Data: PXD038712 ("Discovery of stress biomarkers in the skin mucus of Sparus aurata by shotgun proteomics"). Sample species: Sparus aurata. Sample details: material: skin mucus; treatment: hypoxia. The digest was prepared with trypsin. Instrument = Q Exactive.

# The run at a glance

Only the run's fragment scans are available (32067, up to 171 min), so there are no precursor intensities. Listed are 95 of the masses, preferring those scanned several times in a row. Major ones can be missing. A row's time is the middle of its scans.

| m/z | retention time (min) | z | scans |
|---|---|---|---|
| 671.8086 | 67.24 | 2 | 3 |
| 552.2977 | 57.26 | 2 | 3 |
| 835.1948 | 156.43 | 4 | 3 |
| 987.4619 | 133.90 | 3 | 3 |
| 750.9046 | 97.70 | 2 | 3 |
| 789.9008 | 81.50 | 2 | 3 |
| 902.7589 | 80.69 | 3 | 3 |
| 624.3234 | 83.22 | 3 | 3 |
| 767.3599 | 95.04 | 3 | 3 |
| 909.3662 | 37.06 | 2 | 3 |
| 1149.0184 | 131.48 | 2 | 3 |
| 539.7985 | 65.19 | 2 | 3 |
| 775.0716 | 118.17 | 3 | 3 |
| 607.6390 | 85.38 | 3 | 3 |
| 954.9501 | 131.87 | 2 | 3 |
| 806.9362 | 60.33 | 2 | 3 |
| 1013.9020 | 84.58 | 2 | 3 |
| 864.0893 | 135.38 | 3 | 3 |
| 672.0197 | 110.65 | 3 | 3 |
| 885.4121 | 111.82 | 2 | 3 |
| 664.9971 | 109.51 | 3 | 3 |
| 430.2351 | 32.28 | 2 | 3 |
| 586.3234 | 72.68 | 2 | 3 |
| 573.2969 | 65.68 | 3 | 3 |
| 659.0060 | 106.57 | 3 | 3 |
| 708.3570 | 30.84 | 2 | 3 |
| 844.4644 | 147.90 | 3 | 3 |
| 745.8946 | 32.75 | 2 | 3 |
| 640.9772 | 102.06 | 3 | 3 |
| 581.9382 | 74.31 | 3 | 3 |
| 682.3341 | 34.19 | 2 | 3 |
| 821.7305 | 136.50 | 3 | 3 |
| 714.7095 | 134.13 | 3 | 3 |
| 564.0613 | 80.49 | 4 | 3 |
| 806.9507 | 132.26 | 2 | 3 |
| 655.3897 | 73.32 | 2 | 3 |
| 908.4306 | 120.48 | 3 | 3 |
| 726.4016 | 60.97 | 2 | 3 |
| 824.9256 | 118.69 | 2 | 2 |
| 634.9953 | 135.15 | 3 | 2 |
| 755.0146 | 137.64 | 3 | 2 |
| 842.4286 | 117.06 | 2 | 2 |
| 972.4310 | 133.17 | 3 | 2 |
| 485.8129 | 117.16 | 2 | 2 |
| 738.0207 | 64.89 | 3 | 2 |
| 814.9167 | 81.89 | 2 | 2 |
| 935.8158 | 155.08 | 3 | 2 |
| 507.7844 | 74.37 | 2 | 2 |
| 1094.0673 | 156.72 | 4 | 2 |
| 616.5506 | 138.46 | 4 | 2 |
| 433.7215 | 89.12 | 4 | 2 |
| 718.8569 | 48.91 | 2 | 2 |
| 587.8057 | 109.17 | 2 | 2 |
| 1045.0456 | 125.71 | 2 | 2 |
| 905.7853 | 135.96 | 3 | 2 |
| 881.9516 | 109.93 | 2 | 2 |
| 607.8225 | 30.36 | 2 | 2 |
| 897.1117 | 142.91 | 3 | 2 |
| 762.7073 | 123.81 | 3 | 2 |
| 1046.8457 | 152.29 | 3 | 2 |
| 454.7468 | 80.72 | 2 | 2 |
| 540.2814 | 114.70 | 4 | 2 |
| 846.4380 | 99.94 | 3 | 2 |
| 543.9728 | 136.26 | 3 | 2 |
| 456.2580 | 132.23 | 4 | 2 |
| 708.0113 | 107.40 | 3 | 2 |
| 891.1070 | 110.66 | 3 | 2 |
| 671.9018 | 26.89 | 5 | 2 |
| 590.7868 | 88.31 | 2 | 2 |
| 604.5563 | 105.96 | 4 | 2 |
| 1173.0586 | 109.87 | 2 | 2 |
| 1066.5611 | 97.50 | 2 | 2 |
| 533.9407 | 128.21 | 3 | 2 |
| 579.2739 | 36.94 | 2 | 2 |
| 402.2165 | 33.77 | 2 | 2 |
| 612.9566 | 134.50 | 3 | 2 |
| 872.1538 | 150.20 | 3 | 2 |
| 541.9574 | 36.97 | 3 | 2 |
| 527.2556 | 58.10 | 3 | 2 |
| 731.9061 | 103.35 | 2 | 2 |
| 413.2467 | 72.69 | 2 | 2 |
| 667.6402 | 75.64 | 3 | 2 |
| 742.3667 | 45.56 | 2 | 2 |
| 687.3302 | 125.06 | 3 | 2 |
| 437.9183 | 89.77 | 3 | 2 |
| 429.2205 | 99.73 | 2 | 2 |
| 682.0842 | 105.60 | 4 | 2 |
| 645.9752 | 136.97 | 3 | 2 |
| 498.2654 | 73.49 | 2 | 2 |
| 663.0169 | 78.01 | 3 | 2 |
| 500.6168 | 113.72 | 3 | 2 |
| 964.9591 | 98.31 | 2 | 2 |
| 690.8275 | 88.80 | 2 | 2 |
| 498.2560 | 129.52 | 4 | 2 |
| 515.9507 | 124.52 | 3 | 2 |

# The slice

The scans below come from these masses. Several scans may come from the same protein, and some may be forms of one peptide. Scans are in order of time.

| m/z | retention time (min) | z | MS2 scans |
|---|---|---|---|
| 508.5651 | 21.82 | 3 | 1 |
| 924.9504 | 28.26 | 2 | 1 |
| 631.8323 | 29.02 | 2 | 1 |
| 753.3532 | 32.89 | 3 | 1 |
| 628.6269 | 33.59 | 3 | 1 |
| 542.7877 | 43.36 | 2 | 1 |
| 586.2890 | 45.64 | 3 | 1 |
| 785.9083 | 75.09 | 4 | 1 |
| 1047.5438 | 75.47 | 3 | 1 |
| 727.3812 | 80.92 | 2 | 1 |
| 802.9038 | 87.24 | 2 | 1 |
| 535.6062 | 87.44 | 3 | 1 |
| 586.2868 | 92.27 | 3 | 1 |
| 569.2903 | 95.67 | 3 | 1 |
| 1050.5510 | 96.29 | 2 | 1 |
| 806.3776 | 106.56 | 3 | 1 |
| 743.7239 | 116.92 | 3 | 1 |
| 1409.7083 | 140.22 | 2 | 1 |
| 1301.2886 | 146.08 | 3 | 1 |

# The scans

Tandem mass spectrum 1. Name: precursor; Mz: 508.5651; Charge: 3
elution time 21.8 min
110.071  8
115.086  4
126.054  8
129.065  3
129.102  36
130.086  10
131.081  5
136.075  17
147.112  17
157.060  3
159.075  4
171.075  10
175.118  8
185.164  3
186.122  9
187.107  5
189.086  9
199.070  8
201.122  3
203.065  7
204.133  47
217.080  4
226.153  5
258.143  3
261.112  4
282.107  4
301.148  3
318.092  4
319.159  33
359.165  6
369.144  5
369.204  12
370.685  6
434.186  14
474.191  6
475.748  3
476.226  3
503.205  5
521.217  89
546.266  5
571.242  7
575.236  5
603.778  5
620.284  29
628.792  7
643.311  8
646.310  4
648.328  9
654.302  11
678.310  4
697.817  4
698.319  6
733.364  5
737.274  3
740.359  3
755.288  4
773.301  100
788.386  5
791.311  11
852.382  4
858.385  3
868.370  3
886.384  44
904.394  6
Rank 1: ESTDRSDLVSDDGK (almost certain)
Identified fragments: b7-18 773.301, y5 521.217, y2 204.133, b8-18 886.384, y1-18 129.102, y3 319.159, y6 620.284, y1 147.112, y4 434.186, y12^2+ 654.302, b7 791.311, y1-17 130.086, a2 189.086, y2-18 186.122, b2-18 199.070, b5-18 571.242, internal SD 203.065, b8 904.394, internal DRSD 474.191, internal DRS 359.165, y13^2+ isotope 698.319, y10^2+ 546.266, y5-18 503.205, y11^2+ 603.778, y2-17 187.107, y7 733.364, y13^2+ 697.817, internal SDD 318.092, b2 217.080, y5^2+ 261.112, y3-18 301.148

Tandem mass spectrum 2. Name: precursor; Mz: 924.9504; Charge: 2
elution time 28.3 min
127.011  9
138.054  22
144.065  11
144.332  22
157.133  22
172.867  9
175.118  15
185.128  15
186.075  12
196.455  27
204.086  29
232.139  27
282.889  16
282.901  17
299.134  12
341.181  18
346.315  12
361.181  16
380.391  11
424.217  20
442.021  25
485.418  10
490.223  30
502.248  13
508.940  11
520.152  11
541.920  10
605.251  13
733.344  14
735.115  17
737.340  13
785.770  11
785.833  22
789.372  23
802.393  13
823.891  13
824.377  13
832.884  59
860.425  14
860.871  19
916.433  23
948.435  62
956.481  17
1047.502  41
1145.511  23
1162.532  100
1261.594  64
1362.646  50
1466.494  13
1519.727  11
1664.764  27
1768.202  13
Rank 1: AISSQTVDVNTKDEEGR (almost certain)
Identified fragments: y10 1162.532, y11 1261.594, y8 948.435, y15^2+ 832.884, y12 1362.646, y9 1047.502, y4 490.223, y2 232.139, y15 1664.764, y10-17 1145.511, y14^2+ 789.372, precursor-17^2+ 916.433, a2 157.133, b4-18 341.181, y3 361.181, y1 175.118, b2 185.128, y6 733.344, b8 802.393, y13-17^2+ 737.340, y15-17^2+ 824.377, y5 605.251

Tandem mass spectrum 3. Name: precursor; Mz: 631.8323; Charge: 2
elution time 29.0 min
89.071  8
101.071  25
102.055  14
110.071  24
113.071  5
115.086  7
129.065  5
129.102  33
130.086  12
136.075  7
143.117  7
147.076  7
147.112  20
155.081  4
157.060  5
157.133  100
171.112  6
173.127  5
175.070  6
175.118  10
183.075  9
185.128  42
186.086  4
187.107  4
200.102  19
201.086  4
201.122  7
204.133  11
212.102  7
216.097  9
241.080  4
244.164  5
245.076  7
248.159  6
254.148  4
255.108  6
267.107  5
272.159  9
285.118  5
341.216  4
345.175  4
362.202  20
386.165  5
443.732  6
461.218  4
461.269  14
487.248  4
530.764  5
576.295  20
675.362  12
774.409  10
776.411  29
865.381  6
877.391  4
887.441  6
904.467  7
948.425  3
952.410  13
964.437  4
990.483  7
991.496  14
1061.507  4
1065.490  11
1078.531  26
Against scan 2, this peptide measures about 586.24 Da lighter. The peaks in common include scan 2's b2. Shifted by that mass: that scan's y6 to 147.112 (y1 here), y8 to 362.202 (y3 here), y9 to 461.269 (y4 here), y10 to 576.295 (y5 here), y11 to 675.362 (y6 here).
Rank 1: AISSQTVDVNTK (almost certain)
Identified fragments: a2 157.133, b2 185.128, y1-18 129.102, y7 776.411, y10 1078.531, imm Q 101.071, y5 576.295, y3 362.202, y1 147.112, y9 991.496, y4 461.269, y1-17 130.086, y6 675.362, b3 272.159, internal SQ 216.097, y8 904.467, internal IS 201.122, internal SS-28 147.076, y8-17 887.441, y8-18^2+ 443.732, y2 248.159, internal SS 175.070, a3 244.164, internal SS-18 157.060, internal IS-28 173.127, y10-18^2+ 530.764, b3-18 254.148, y10-17 1061.507, y3-17 345.175, b5 487.248

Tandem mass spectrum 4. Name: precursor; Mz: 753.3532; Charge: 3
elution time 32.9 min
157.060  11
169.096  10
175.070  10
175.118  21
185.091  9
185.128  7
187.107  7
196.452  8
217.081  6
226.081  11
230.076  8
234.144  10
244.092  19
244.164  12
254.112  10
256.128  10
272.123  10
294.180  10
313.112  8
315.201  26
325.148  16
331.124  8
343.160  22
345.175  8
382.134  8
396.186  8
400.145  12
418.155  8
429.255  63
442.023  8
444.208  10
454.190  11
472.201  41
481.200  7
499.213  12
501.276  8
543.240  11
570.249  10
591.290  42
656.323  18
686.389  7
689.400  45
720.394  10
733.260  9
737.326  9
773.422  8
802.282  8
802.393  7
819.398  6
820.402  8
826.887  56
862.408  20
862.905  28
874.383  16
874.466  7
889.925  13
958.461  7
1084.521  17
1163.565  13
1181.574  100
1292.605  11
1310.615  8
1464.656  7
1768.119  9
Rank 1: SSSSSVAPSSAEPPIHTASDESK (highly likely)
Identified fragments: y11 1181.574, y16^2+ 826.887, y11^2+ 591.290, internal PSSAE 472.201, y17^2+ isotope 862.905, internal APSS 343.160, y17^2+ 862.408, b3-18 244.092, y10 1084.521, y8 874.383, y11-18 1163.565, b2-18 157.060, y12-18 1292.605, internal APS 256.128, internal PSS 272.123, y2 234.144, internal PSS-18 254.112, b2 175.070, y7 737.326, b5-18 418.155, y3-18 345.175, b4-18 331.124, y12 1310.615

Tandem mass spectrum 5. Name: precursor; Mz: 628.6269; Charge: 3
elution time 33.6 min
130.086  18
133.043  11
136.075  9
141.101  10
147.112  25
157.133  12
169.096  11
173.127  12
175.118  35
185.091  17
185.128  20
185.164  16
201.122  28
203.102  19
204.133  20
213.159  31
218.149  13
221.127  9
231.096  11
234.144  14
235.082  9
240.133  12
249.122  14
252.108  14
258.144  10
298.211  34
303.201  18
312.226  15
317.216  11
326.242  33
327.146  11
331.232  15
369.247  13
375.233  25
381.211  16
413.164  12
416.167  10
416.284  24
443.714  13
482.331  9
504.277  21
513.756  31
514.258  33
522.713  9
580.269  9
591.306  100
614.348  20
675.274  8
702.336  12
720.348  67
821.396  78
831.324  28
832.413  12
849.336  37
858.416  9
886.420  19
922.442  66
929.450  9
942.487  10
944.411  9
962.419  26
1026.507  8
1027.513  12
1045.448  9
Rank 1: KEEQC[Carbamidomethyl]SSLTTESESLR (almost certain)
Identified fragments: y5 591.306, y7 821.396, y6 720.348, y8 922.442, b7 849.336, y1 175.118, b7-18 831.324, internal SL 201.122, b8 962.419, y3 375.233, y4 504.277, internal TT 203.102, b3-18^2+ 185.091, b4-18^2+ 249.122, y6-18 702.336, internal SL-28 173.127, b2-18 240.133, internal TE 231.096, imm C(cam) 133.043, b2 258.144, b7-18^2+ 416.167, b8-18 944.411, b9-18 1045.448, b5 675.274
Likely interfering peptide: EVPAEDPEIQK [z=2] - y1 147.112, y5 614.348, y7 858.416, y8 929.450, y9 1026.507

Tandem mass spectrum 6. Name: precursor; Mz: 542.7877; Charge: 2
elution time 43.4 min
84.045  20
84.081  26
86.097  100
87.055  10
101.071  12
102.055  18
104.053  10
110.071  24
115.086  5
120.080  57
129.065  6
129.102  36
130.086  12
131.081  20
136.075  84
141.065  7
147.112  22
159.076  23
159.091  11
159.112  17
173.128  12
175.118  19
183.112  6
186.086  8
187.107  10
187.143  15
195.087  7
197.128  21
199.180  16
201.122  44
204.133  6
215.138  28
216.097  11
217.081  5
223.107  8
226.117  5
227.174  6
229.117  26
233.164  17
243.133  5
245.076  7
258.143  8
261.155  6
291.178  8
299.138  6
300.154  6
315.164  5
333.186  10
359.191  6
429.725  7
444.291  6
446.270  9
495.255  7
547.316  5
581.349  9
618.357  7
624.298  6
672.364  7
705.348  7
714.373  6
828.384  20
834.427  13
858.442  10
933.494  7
Rank 1: DLAAGPDAINK (almost certain)
Identified fragments: imm L/I 86.097, a2 201.122, y1-18 129.102, imm K-17 84.081, b2 229.117, y1 147.112, y1-17 130.086, imm N 87.055, b3 300.154, y7 714.373, y2 261.155, internal AGP 226.117

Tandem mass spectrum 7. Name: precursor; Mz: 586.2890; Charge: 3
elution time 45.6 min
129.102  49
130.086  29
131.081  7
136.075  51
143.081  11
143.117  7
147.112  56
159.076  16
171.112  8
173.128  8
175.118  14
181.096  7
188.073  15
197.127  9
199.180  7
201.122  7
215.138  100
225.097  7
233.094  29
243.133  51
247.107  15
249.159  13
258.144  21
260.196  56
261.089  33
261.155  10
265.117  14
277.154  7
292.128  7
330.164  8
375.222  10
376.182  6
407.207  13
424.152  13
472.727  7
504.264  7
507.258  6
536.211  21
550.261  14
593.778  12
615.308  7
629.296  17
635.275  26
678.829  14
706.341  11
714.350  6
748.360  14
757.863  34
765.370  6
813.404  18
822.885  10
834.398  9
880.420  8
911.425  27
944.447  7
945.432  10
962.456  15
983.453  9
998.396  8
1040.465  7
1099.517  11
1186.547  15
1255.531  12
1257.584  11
Rank 1: LESAVASHQQAMEDLK (almost certain)
Identified fragments: a2 215.138, y2 260.196, y1 147.112, b2 243.133, y1-18 129.102, y14^2+ 757.863, internal ME 261.089, internal ME-28 233.094, y1-17 130.086, internal SAV 258.144, y11^2+ 629.296, internal SA 159.076, y10 1186.547, y8 962.456, y9^2+ 550.261, y12^2+ 678.829, y10^2+ 593.778, y11 1257.584, y9 1099.517, y6 706.341, y8-17 945.432, y3 375.222, y7 834.398, b3 330.164, internal AV 171.112, internal SA-28 131.081, internal AV-28 143.117, y4 504.264, y8-18^2+ 472.727, internal SH 225.097, y8-18 944.447, y13^2+ 714.350

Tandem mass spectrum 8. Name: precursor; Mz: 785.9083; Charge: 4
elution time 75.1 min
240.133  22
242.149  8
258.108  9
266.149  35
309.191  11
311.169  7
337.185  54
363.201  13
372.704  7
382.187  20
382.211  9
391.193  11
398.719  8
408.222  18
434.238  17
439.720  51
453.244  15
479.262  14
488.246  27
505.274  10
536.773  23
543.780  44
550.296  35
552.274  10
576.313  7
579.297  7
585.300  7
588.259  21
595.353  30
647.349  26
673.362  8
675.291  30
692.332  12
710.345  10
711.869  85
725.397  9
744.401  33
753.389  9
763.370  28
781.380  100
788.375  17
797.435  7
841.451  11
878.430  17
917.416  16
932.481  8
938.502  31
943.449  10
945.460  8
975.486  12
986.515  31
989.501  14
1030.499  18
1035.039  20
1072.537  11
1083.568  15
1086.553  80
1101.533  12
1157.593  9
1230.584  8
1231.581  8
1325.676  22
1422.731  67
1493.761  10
Rank 1: AAGPSPAASAPPPPPPAAAAAPPAAPGSSYPTHLK (highly likely)
Identified fragments: b10 781.380, y14^2+ 711.869, y10 1086.553, y14 1422.731, internal PPAA 337.185, y10^2+ 543.780, internal APP 266.149, y21^2+ 986.515, y5 595.353, b10-18 763.370, y13 1325.676, internal PAA 240.133, y22^2+ 1035.039, internal PPAAA 408.222, b11 878.430, internal PPPAA 434.238, y23^2+ 1083.568, internal PAAAAA 453.244, internal PPAAAA 479.262, y9 989.501, internal APPP 363.201, b9-18 692.332, b12 975.486, b13 1072.537, b9 710.345, y15 1493.761, internal PPPAAA 505.274, b7 552.274, a10 753.389, y11 1157.593, y8 932.481, y11^2+ 579.297, internal PAAA 311.169

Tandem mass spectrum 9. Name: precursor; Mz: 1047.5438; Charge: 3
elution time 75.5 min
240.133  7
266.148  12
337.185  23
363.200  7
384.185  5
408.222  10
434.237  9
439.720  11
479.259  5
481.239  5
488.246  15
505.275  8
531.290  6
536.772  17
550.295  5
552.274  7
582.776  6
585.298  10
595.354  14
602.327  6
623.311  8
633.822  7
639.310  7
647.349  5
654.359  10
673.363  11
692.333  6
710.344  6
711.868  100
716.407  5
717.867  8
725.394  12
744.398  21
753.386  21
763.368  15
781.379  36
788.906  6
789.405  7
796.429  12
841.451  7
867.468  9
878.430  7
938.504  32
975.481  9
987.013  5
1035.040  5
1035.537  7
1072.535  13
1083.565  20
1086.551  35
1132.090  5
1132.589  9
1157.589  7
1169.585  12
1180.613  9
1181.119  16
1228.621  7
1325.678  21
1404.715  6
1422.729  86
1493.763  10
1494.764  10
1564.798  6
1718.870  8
The same neutral mass as scan 8, in a different charge state and at about the same time. Recurring here: scan 8's y10, y11, y13, y14, y14^2+, y15, y22^2+ and y23^2+.
Rank 1: AAGPSPAASAPPPPPPAAAAAPPAAPGSSYPTHLK (almost certain)
Identified fragments: y14^2+ 711.868, y14 1422.729, b10 781.379, y10 1086.551, internal PPAA 337.185, a10 753.386, y13 1325.678, y23^2+ 1083.565, y25^2+ isotope 1181.119, b10-18 763.368, y5 595.354, b13 1072.535, b14 1169.585, internal APP 266.148, internal PPAAA 408.222, y15 isotope 1494.764, y15 1493.763, b12 975.481, y24^2+ isotope 1132.589, internal PPPAA 434.237, y25^2+ 1180.613, b21 1718.870, b8 623.311, internal PPPAAA 505.275, b11 878.430, internal PAA 240.133, y12 1228.621, y22^2+ isotope 1035.537, b7 552.274, internal APPP 363.200, y11 1157.589, y14-18 1404.715, b9-18 692.333, y16 1564.798, b9 710.344, internal PPPPAA 531.290, b5 384.185, b6 481.239, y24^2+ 1132.090, internal PPAAAA 479.259, y22^2+ 1035.040

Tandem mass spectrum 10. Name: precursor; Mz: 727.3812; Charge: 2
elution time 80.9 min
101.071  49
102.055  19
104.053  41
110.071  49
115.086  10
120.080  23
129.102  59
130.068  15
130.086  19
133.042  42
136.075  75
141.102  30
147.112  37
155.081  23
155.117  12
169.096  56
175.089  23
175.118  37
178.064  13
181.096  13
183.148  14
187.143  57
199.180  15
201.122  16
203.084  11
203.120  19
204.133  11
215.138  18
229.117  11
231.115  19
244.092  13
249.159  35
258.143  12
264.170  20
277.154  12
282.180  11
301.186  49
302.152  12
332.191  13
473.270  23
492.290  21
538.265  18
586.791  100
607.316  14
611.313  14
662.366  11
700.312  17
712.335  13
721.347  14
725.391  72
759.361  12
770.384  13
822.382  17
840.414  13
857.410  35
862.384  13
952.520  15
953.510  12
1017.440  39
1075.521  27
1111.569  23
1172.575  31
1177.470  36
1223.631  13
Rank 1: APLPPGVSMMPTQK (highly likely)
Identified fragments: y11^2+ 586.791, y1-18 129.102, b2 169.096, imm Q 101.071, imm M 104.053, y1 147.112, y11 1172.575, a2 141.102, y10 1075.521, y4 473.270, b3-18 264.170, y1-17 130.086, y10^2+ 538.265, y7 822.382, y2-17 258.143, b3 282.180

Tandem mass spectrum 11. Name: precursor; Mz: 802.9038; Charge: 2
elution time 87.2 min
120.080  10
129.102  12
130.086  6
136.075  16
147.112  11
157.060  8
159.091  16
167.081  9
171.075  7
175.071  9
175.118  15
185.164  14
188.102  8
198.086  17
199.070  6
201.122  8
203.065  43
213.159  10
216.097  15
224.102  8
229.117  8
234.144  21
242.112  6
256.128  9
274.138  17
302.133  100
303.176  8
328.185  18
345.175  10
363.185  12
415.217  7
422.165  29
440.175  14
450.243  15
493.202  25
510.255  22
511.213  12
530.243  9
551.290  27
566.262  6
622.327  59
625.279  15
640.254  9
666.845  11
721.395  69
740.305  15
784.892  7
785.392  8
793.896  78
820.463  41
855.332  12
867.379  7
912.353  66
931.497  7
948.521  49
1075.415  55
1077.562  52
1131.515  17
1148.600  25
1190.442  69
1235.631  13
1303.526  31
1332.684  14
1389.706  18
Rank 1: QSGPSAEQVVATFQR (almost certain)
Identified fragments: precursor-18^2+ 793.896, y6 721.395, y5 622.327, y9 1077.562, y8 948.521, y7 820.463, y4 551.290, y10 1148.600, y13 1389.706, b2-18 198.086, y1 175.118, b2 216.097, y3 450.243, y12 1332.684, b5-17 440.175, y11 1235.631, b6-17 511.213, y12^2+ 666.845, imm F 120.080, b7-17 640.254, internal PSA 256.128, y2 303.176, a2 188.102, internal SGP-18 224.102, y8-17 931.497, b9-17 867.379, b2-17 199.070, internal SGP 242.112

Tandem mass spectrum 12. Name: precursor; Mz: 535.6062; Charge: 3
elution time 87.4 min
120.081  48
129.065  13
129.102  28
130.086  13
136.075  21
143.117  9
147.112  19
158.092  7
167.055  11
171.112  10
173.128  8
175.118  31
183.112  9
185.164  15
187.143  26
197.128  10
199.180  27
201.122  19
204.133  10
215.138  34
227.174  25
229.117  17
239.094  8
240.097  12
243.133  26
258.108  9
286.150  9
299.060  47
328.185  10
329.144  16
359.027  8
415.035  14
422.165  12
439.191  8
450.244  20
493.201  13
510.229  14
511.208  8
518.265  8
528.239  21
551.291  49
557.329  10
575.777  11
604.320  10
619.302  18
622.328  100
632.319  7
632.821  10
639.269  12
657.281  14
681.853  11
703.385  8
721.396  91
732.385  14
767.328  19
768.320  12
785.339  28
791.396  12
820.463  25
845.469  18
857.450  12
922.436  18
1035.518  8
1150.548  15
The same neutral mass as scan 11, at another charge and at about the same time. Shared peaks include that scan's y1, y3, y4, y5, y6 and y7.
Rank 1: QSGPSAEQVVATFQR (almost certain)
Identified fragments: y5 622.328, y6 721.396, y4 551.291, imm F 120.081, y1 175.118, b8 785.339, y7 820.463, b6 528.239, y3 450.244, b8-18 767.328, internal AEQ 329.144, b6-18 510.229, b7 657.281, internal EQ-18 240.097, b7-18 639.269, b8-17 768.320, y5-18 604.320, internal VA 171.112, internal VA-28 143.117, y2-17 286.150, internal EQ 258.108, b6-17 511.208, b5-18 439.191, y6-18 703.385, y1-17 158.092

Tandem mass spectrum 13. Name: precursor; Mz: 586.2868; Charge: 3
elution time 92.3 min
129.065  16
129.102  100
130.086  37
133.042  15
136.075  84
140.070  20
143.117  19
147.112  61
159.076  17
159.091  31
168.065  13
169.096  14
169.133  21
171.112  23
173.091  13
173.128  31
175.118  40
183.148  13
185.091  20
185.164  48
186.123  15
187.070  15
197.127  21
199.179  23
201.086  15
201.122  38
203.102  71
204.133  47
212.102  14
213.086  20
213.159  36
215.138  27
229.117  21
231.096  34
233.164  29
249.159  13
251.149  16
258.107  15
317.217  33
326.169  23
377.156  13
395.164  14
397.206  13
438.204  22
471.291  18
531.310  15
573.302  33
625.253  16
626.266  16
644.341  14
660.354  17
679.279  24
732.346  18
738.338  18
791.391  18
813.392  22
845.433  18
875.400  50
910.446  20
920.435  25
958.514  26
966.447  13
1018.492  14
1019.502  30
Rank 1: TEEQHLVEMEDVLGK (almost certain)
Identified fragments: y1-18 129.102, a2 203.102, y1 147.112, y2 204.133, y1-17 130.086, b2 231.096, y3 317.217, y9 1019.502, y8 920.435, b2-18 213.086, y7 791.391, b6 738.338, y6 660.354, b5 625.253, y2-18 186.123, y5 531.310, internal EQH 395.164, b8 966.447, internal EQH-18 377.156

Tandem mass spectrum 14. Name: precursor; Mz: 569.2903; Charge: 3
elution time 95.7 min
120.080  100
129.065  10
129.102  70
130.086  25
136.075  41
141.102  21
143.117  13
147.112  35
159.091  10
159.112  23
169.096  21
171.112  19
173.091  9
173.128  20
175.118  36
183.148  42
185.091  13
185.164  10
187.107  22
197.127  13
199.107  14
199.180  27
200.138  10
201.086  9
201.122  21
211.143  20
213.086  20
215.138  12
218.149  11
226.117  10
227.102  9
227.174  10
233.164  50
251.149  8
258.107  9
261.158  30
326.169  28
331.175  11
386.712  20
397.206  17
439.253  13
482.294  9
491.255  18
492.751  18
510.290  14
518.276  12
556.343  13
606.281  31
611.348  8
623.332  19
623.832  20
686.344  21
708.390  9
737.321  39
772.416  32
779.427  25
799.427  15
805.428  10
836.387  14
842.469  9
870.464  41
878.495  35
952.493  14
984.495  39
Rank 1: TIRDEALAVMDQSTR (almost certain)
Identified fragments: b8 870.464, y6 737.321, y1 175.118, y5 606.281, b6 686.344, y4 491.255, b7 799.427, y7 836.387, b2-18 197.127, b2 215.138, a8 842.469
Likely interfering peptide: APLDIPIPDPAKEEAK [z=3] - y1 147.112, b2 169.096, y2 218.149, b4 397.206, b5 510.290, y7 772.416, y9 984.495

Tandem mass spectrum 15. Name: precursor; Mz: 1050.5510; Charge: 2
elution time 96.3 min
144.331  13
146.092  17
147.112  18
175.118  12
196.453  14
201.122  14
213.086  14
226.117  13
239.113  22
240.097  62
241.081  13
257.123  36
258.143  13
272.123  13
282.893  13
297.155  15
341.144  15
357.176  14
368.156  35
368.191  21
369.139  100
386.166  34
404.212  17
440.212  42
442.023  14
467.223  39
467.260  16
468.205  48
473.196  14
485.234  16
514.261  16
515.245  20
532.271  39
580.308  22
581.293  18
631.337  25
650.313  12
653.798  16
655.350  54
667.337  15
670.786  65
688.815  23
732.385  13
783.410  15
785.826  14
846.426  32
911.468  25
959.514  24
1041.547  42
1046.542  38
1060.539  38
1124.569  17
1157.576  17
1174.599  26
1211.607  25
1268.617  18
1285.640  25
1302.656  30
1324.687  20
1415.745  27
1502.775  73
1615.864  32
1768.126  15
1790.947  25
Rank 1: QQEVLSLQQSLNTVQQEK (almost certain)
Identified fragments: b3-17 369.139, y13 1502.775, b2-17 240.097, b4-17 468.205, precursor-18^2+ 1041.547, y4 532.271, b4-18 467.223, y9 1046.542, b2 257.123, b3-18 368.156, b3 386.166, y7 846.426, y14 1615.864, y11 1302.656, y12 1415.745, y10 1174.599, y11-17 1285.640, y5 631.337, y8 959.514, b2-18 239.113, b5-18 580.308, y4-17 515.245, y1 147.112, b5-17 581.293, y3 404.212, y10-17 1157.576, y4-18 514.261, b4 485.234, b6-18 667.337, internal QEV 357.176, internal LS 201.122, y6 732.385, y2-18 258.143

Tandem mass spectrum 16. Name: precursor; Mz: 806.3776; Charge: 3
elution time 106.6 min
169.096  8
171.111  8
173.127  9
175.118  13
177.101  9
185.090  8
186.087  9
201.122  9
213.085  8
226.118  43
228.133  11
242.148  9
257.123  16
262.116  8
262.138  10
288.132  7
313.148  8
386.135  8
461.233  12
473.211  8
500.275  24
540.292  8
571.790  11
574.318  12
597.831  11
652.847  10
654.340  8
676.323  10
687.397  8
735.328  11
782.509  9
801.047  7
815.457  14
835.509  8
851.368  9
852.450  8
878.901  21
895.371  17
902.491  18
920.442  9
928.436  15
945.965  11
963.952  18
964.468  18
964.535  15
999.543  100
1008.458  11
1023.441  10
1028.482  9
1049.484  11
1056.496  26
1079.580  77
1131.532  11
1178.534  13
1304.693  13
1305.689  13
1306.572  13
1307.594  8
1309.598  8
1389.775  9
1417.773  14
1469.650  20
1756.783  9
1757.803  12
Rank 1: TGFGGAAVSSLYQEEMIREEDK (almost certain)
Identified fragments: y19^2+ 1056.496, y14^2+ 878.901, y11 1469.650, y16^2+ 963.952, internal GGAA 257.123, y15^2+ 928.436, y9 1178.534, y8 1049.484, y11^2+ 735.328, y5 676.323, y2 262.138, internal GGA 186.087, y14 1756.783, y7 920.442, internal AAV 242.148, b6-18 473.211, internal GFG 262.116, b3-18 288.132
Likely interfering peptide: VQQRPLLEDPQLPSGALIDQAK [z=3] - b2 228.133, y4 461.233, y5 574.318, y6 687.397, y8 815.457, b7 835.509, y9 902.491, y10 999.543, b9 1079.580, b11 1304.693, b12 1417.773

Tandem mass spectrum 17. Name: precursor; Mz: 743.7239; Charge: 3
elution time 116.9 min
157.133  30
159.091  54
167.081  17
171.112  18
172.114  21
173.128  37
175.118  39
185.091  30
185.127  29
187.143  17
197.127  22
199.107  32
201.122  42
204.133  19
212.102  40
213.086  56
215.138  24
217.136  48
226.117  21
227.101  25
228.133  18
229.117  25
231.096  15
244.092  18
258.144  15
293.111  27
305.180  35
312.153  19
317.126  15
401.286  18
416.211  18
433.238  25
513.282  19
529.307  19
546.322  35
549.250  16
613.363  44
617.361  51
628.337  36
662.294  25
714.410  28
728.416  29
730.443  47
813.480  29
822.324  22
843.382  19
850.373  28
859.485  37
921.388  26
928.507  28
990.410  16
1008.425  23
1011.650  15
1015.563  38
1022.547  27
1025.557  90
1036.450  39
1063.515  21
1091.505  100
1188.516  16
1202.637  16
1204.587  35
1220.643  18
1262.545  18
Rank 1: AINSYRDAAELPDVTPDLLR (highly likely)
Identified fragments: b10 1091.505, y9 1025.557, y5 613.363, y1 175.118, b11 1204.587, a2 157.133, y7 813.480, b2 185.127, y6 714.410, y8 928.507, a10 1063.515, internal PDV 312.153, y9^2+ 513.282, y3 401.286
Likely interfering peptide: YPQC[Carbamidomethyl]LC[Carbamidomethyl]VSPTYELALQTGK [z=3] - y2 204.133, y3 305.180, y4 433.238, y5 546.322, y6 617.361, b5 662.294, y7 730.443, b6 822.324, y8 859.485, b7 921.388, b8 1008.425, y9 1022.547, y11 1220.643

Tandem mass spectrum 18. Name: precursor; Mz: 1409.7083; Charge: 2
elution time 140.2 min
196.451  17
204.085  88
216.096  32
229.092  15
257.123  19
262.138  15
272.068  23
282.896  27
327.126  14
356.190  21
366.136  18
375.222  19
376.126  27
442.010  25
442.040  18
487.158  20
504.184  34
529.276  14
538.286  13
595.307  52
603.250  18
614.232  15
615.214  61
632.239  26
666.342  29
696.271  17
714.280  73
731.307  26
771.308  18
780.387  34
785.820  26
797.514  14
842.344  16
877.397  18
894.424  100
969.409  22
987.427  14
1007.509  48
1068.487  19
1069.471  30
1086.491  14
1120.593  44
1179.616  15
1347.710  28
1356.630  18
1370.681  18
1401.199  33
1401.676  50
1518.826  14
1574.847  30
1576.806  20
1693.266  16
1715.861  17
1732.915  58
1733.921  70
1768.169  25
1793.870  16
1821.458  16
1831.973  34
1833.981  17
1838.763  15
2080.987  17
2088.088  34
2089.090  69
Rank 1: QC[Carbamidomethyl]SQQVGAQVGTGGLNLLINNAGYLDK (almost certain)
Identified fragments: y8 894.424, b6-17 714.280, y17 isotope 1733.921, y21 isotope 2089.090, b5-17 615.214, y17 1732.915, y5 595.307, y9 1007.509, y10 1120.593, b4 504.184, y7 780.387, y18 1831.973, y21 2088.088, precursor-17^2+ 1401.199, internal SQ 216.096, b10-17 1069.471, y15 1574.847, y6 666.342, y12 1347.710, b3 376.126, b6 731.307, b5 632.239, b2-17 272.068, b9-18 969.409, internal QQV 356.190, b4-17 487.158, y3 375.222, b10-18 1068.487, internal QQ 257.123, y8-17 877.397, b7-17 771.308, b8-17 842.344, b18-18 1793.870, b5-18 614.232, y2 262.138, internal NN 229.092, b10 1086.491, b9 987.427, y4 538.286

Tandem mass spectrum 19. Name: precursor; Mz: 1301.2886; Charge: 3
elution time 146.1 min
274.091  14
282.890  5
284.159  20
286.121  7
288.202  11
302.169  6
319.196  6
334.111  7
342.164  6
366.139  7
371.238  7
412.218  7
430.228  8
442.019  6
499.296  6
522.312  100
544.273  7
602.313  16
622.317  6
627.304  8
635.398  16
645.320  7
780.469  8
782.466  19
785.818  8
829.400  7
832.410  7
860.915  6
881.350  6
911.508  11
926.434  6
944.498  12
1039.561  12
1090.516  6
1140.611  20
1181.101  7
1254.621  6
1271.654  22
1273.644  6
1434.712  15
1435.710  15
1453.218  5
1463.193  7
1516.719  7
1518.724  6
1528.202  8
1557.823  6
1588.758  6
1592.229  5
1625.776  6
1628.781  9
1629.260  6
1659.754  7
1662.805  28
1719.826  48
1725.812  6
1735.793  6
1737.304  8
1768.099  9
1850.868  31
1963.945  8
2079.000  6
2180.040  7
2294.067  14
Rank 1: STLQETTAEGM[Oxidation]QTTLNTNLMGPMYMTQEFLPHLR isolated at M+1 (highly likely)
Identified fragments: y4 522.312, y14 1719.826, y15 1850.868, y13 1662.805, y10 1271.654, b3-18 284.159, y9 1140.611, y6 782.466, y5 635.398, y11 isotope 1435.710, y11 1434.712, y8 1039.561, y7 911.508, y2 288.202, y16 1963.945, b4 430.228, b4-18 412.218, internal MGP 286.121, b8 832.410, y10-17 1254.621, b3 302.169

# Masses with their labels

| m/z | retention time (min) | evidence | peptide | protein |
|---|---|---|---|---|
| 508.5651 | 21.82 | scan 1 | ESTDRSDLVSDDGK | RABIF |
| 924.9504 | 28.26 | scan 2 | AISSQTVDVNTKDEEGR | ACBD6 |
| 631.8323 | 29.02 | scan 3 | AISSQTVDVNTK | ACBD6 |
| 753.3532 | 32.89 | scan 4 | SSSSSVAPSSAEPPIHTASDESK | ssh2b |
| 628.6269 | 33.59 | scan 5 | KEEQC[Carbamidomethyl]SSLTTESESLR | CLIP1 |
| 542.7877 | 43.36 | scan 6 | DLAAGPDAINK | CLIP1 |
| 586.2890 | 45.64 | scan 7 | LESAVASHQQAMEDLK | CLIP1 |
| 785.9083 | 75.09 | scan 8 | AAGPSPAASAPPPPPPAAAAAPPAAPGSSYPTHLK | DLAT |
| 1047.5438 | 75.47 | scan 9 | AAGPSPAASAPPPPPPAAAAAPPAAPGSSYPTHLK | DLAT |
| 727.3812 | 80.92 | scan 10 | APLPPGVSMMPTQK | - |
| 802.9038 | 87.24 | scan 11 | QSGPSAEQVVATFQR | PFDN2 |
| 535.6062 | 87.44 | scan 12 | QSGPSAEQVVATFQR | PFDN2 |
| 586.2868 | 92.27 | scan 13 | TEEQHLVEMEDVLGK | CLIP1 |
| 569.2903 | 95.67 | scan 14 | TIRDEALAVMDQSTR | Un-named hu7910 (A0A671WG63) |
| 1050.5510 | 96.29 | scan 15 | QQEVLSLQQSLNTVQQEK | CLIP1 |
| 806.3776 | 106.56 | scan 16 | TGFGGAAVSSLYQEEMIREEDK | ACBD6 |
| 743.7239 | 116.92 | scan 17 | AINSYRDAAELPDVTPDLLR | Un-named hu7910 (A0A671WG63) |
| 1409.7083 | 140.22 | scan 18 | QC[Carbamidomethyl]SQQVGAQVGTGGLNLLINNAGYLDK | C-factor-like (A0A671YXL5) |
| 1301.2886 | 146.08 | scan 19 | STLQETTAEGM[Oxidation]QTTLNTNLMGPMYMTQEFLPHLR isolated at M+1 | a variant or close relative of C-factor-like (A0A671YXL5) |

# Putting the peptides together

- Scans 2, 3 and 16: 3 peptides of Acyl-CoA-binding domain-containing protein 6 (ACBD6, A0A671YL27). These scans cover residues 156-177 and 194-210 of its 299 residues.
- Scans 5, 6, 7, 13 and 15: 5 peptides of CAP-Gly domain containing linker protein 1 (CLIP1, A0A671VVG4). These scans cover residues 607-622, 700-714, 796-813, 851-866 and 2092-2102 of its 2240 residues.
- Scans 14 and 17: 2 peptides of Un-named hu7910 (A0A671WG63). These scans cover residues 396-415 and 591-605 of its 753 residues.
- Scans 18 and 19: 2 peptides of C-factor-like (LOC115575887, A0A671YXL5) or of its close relatives.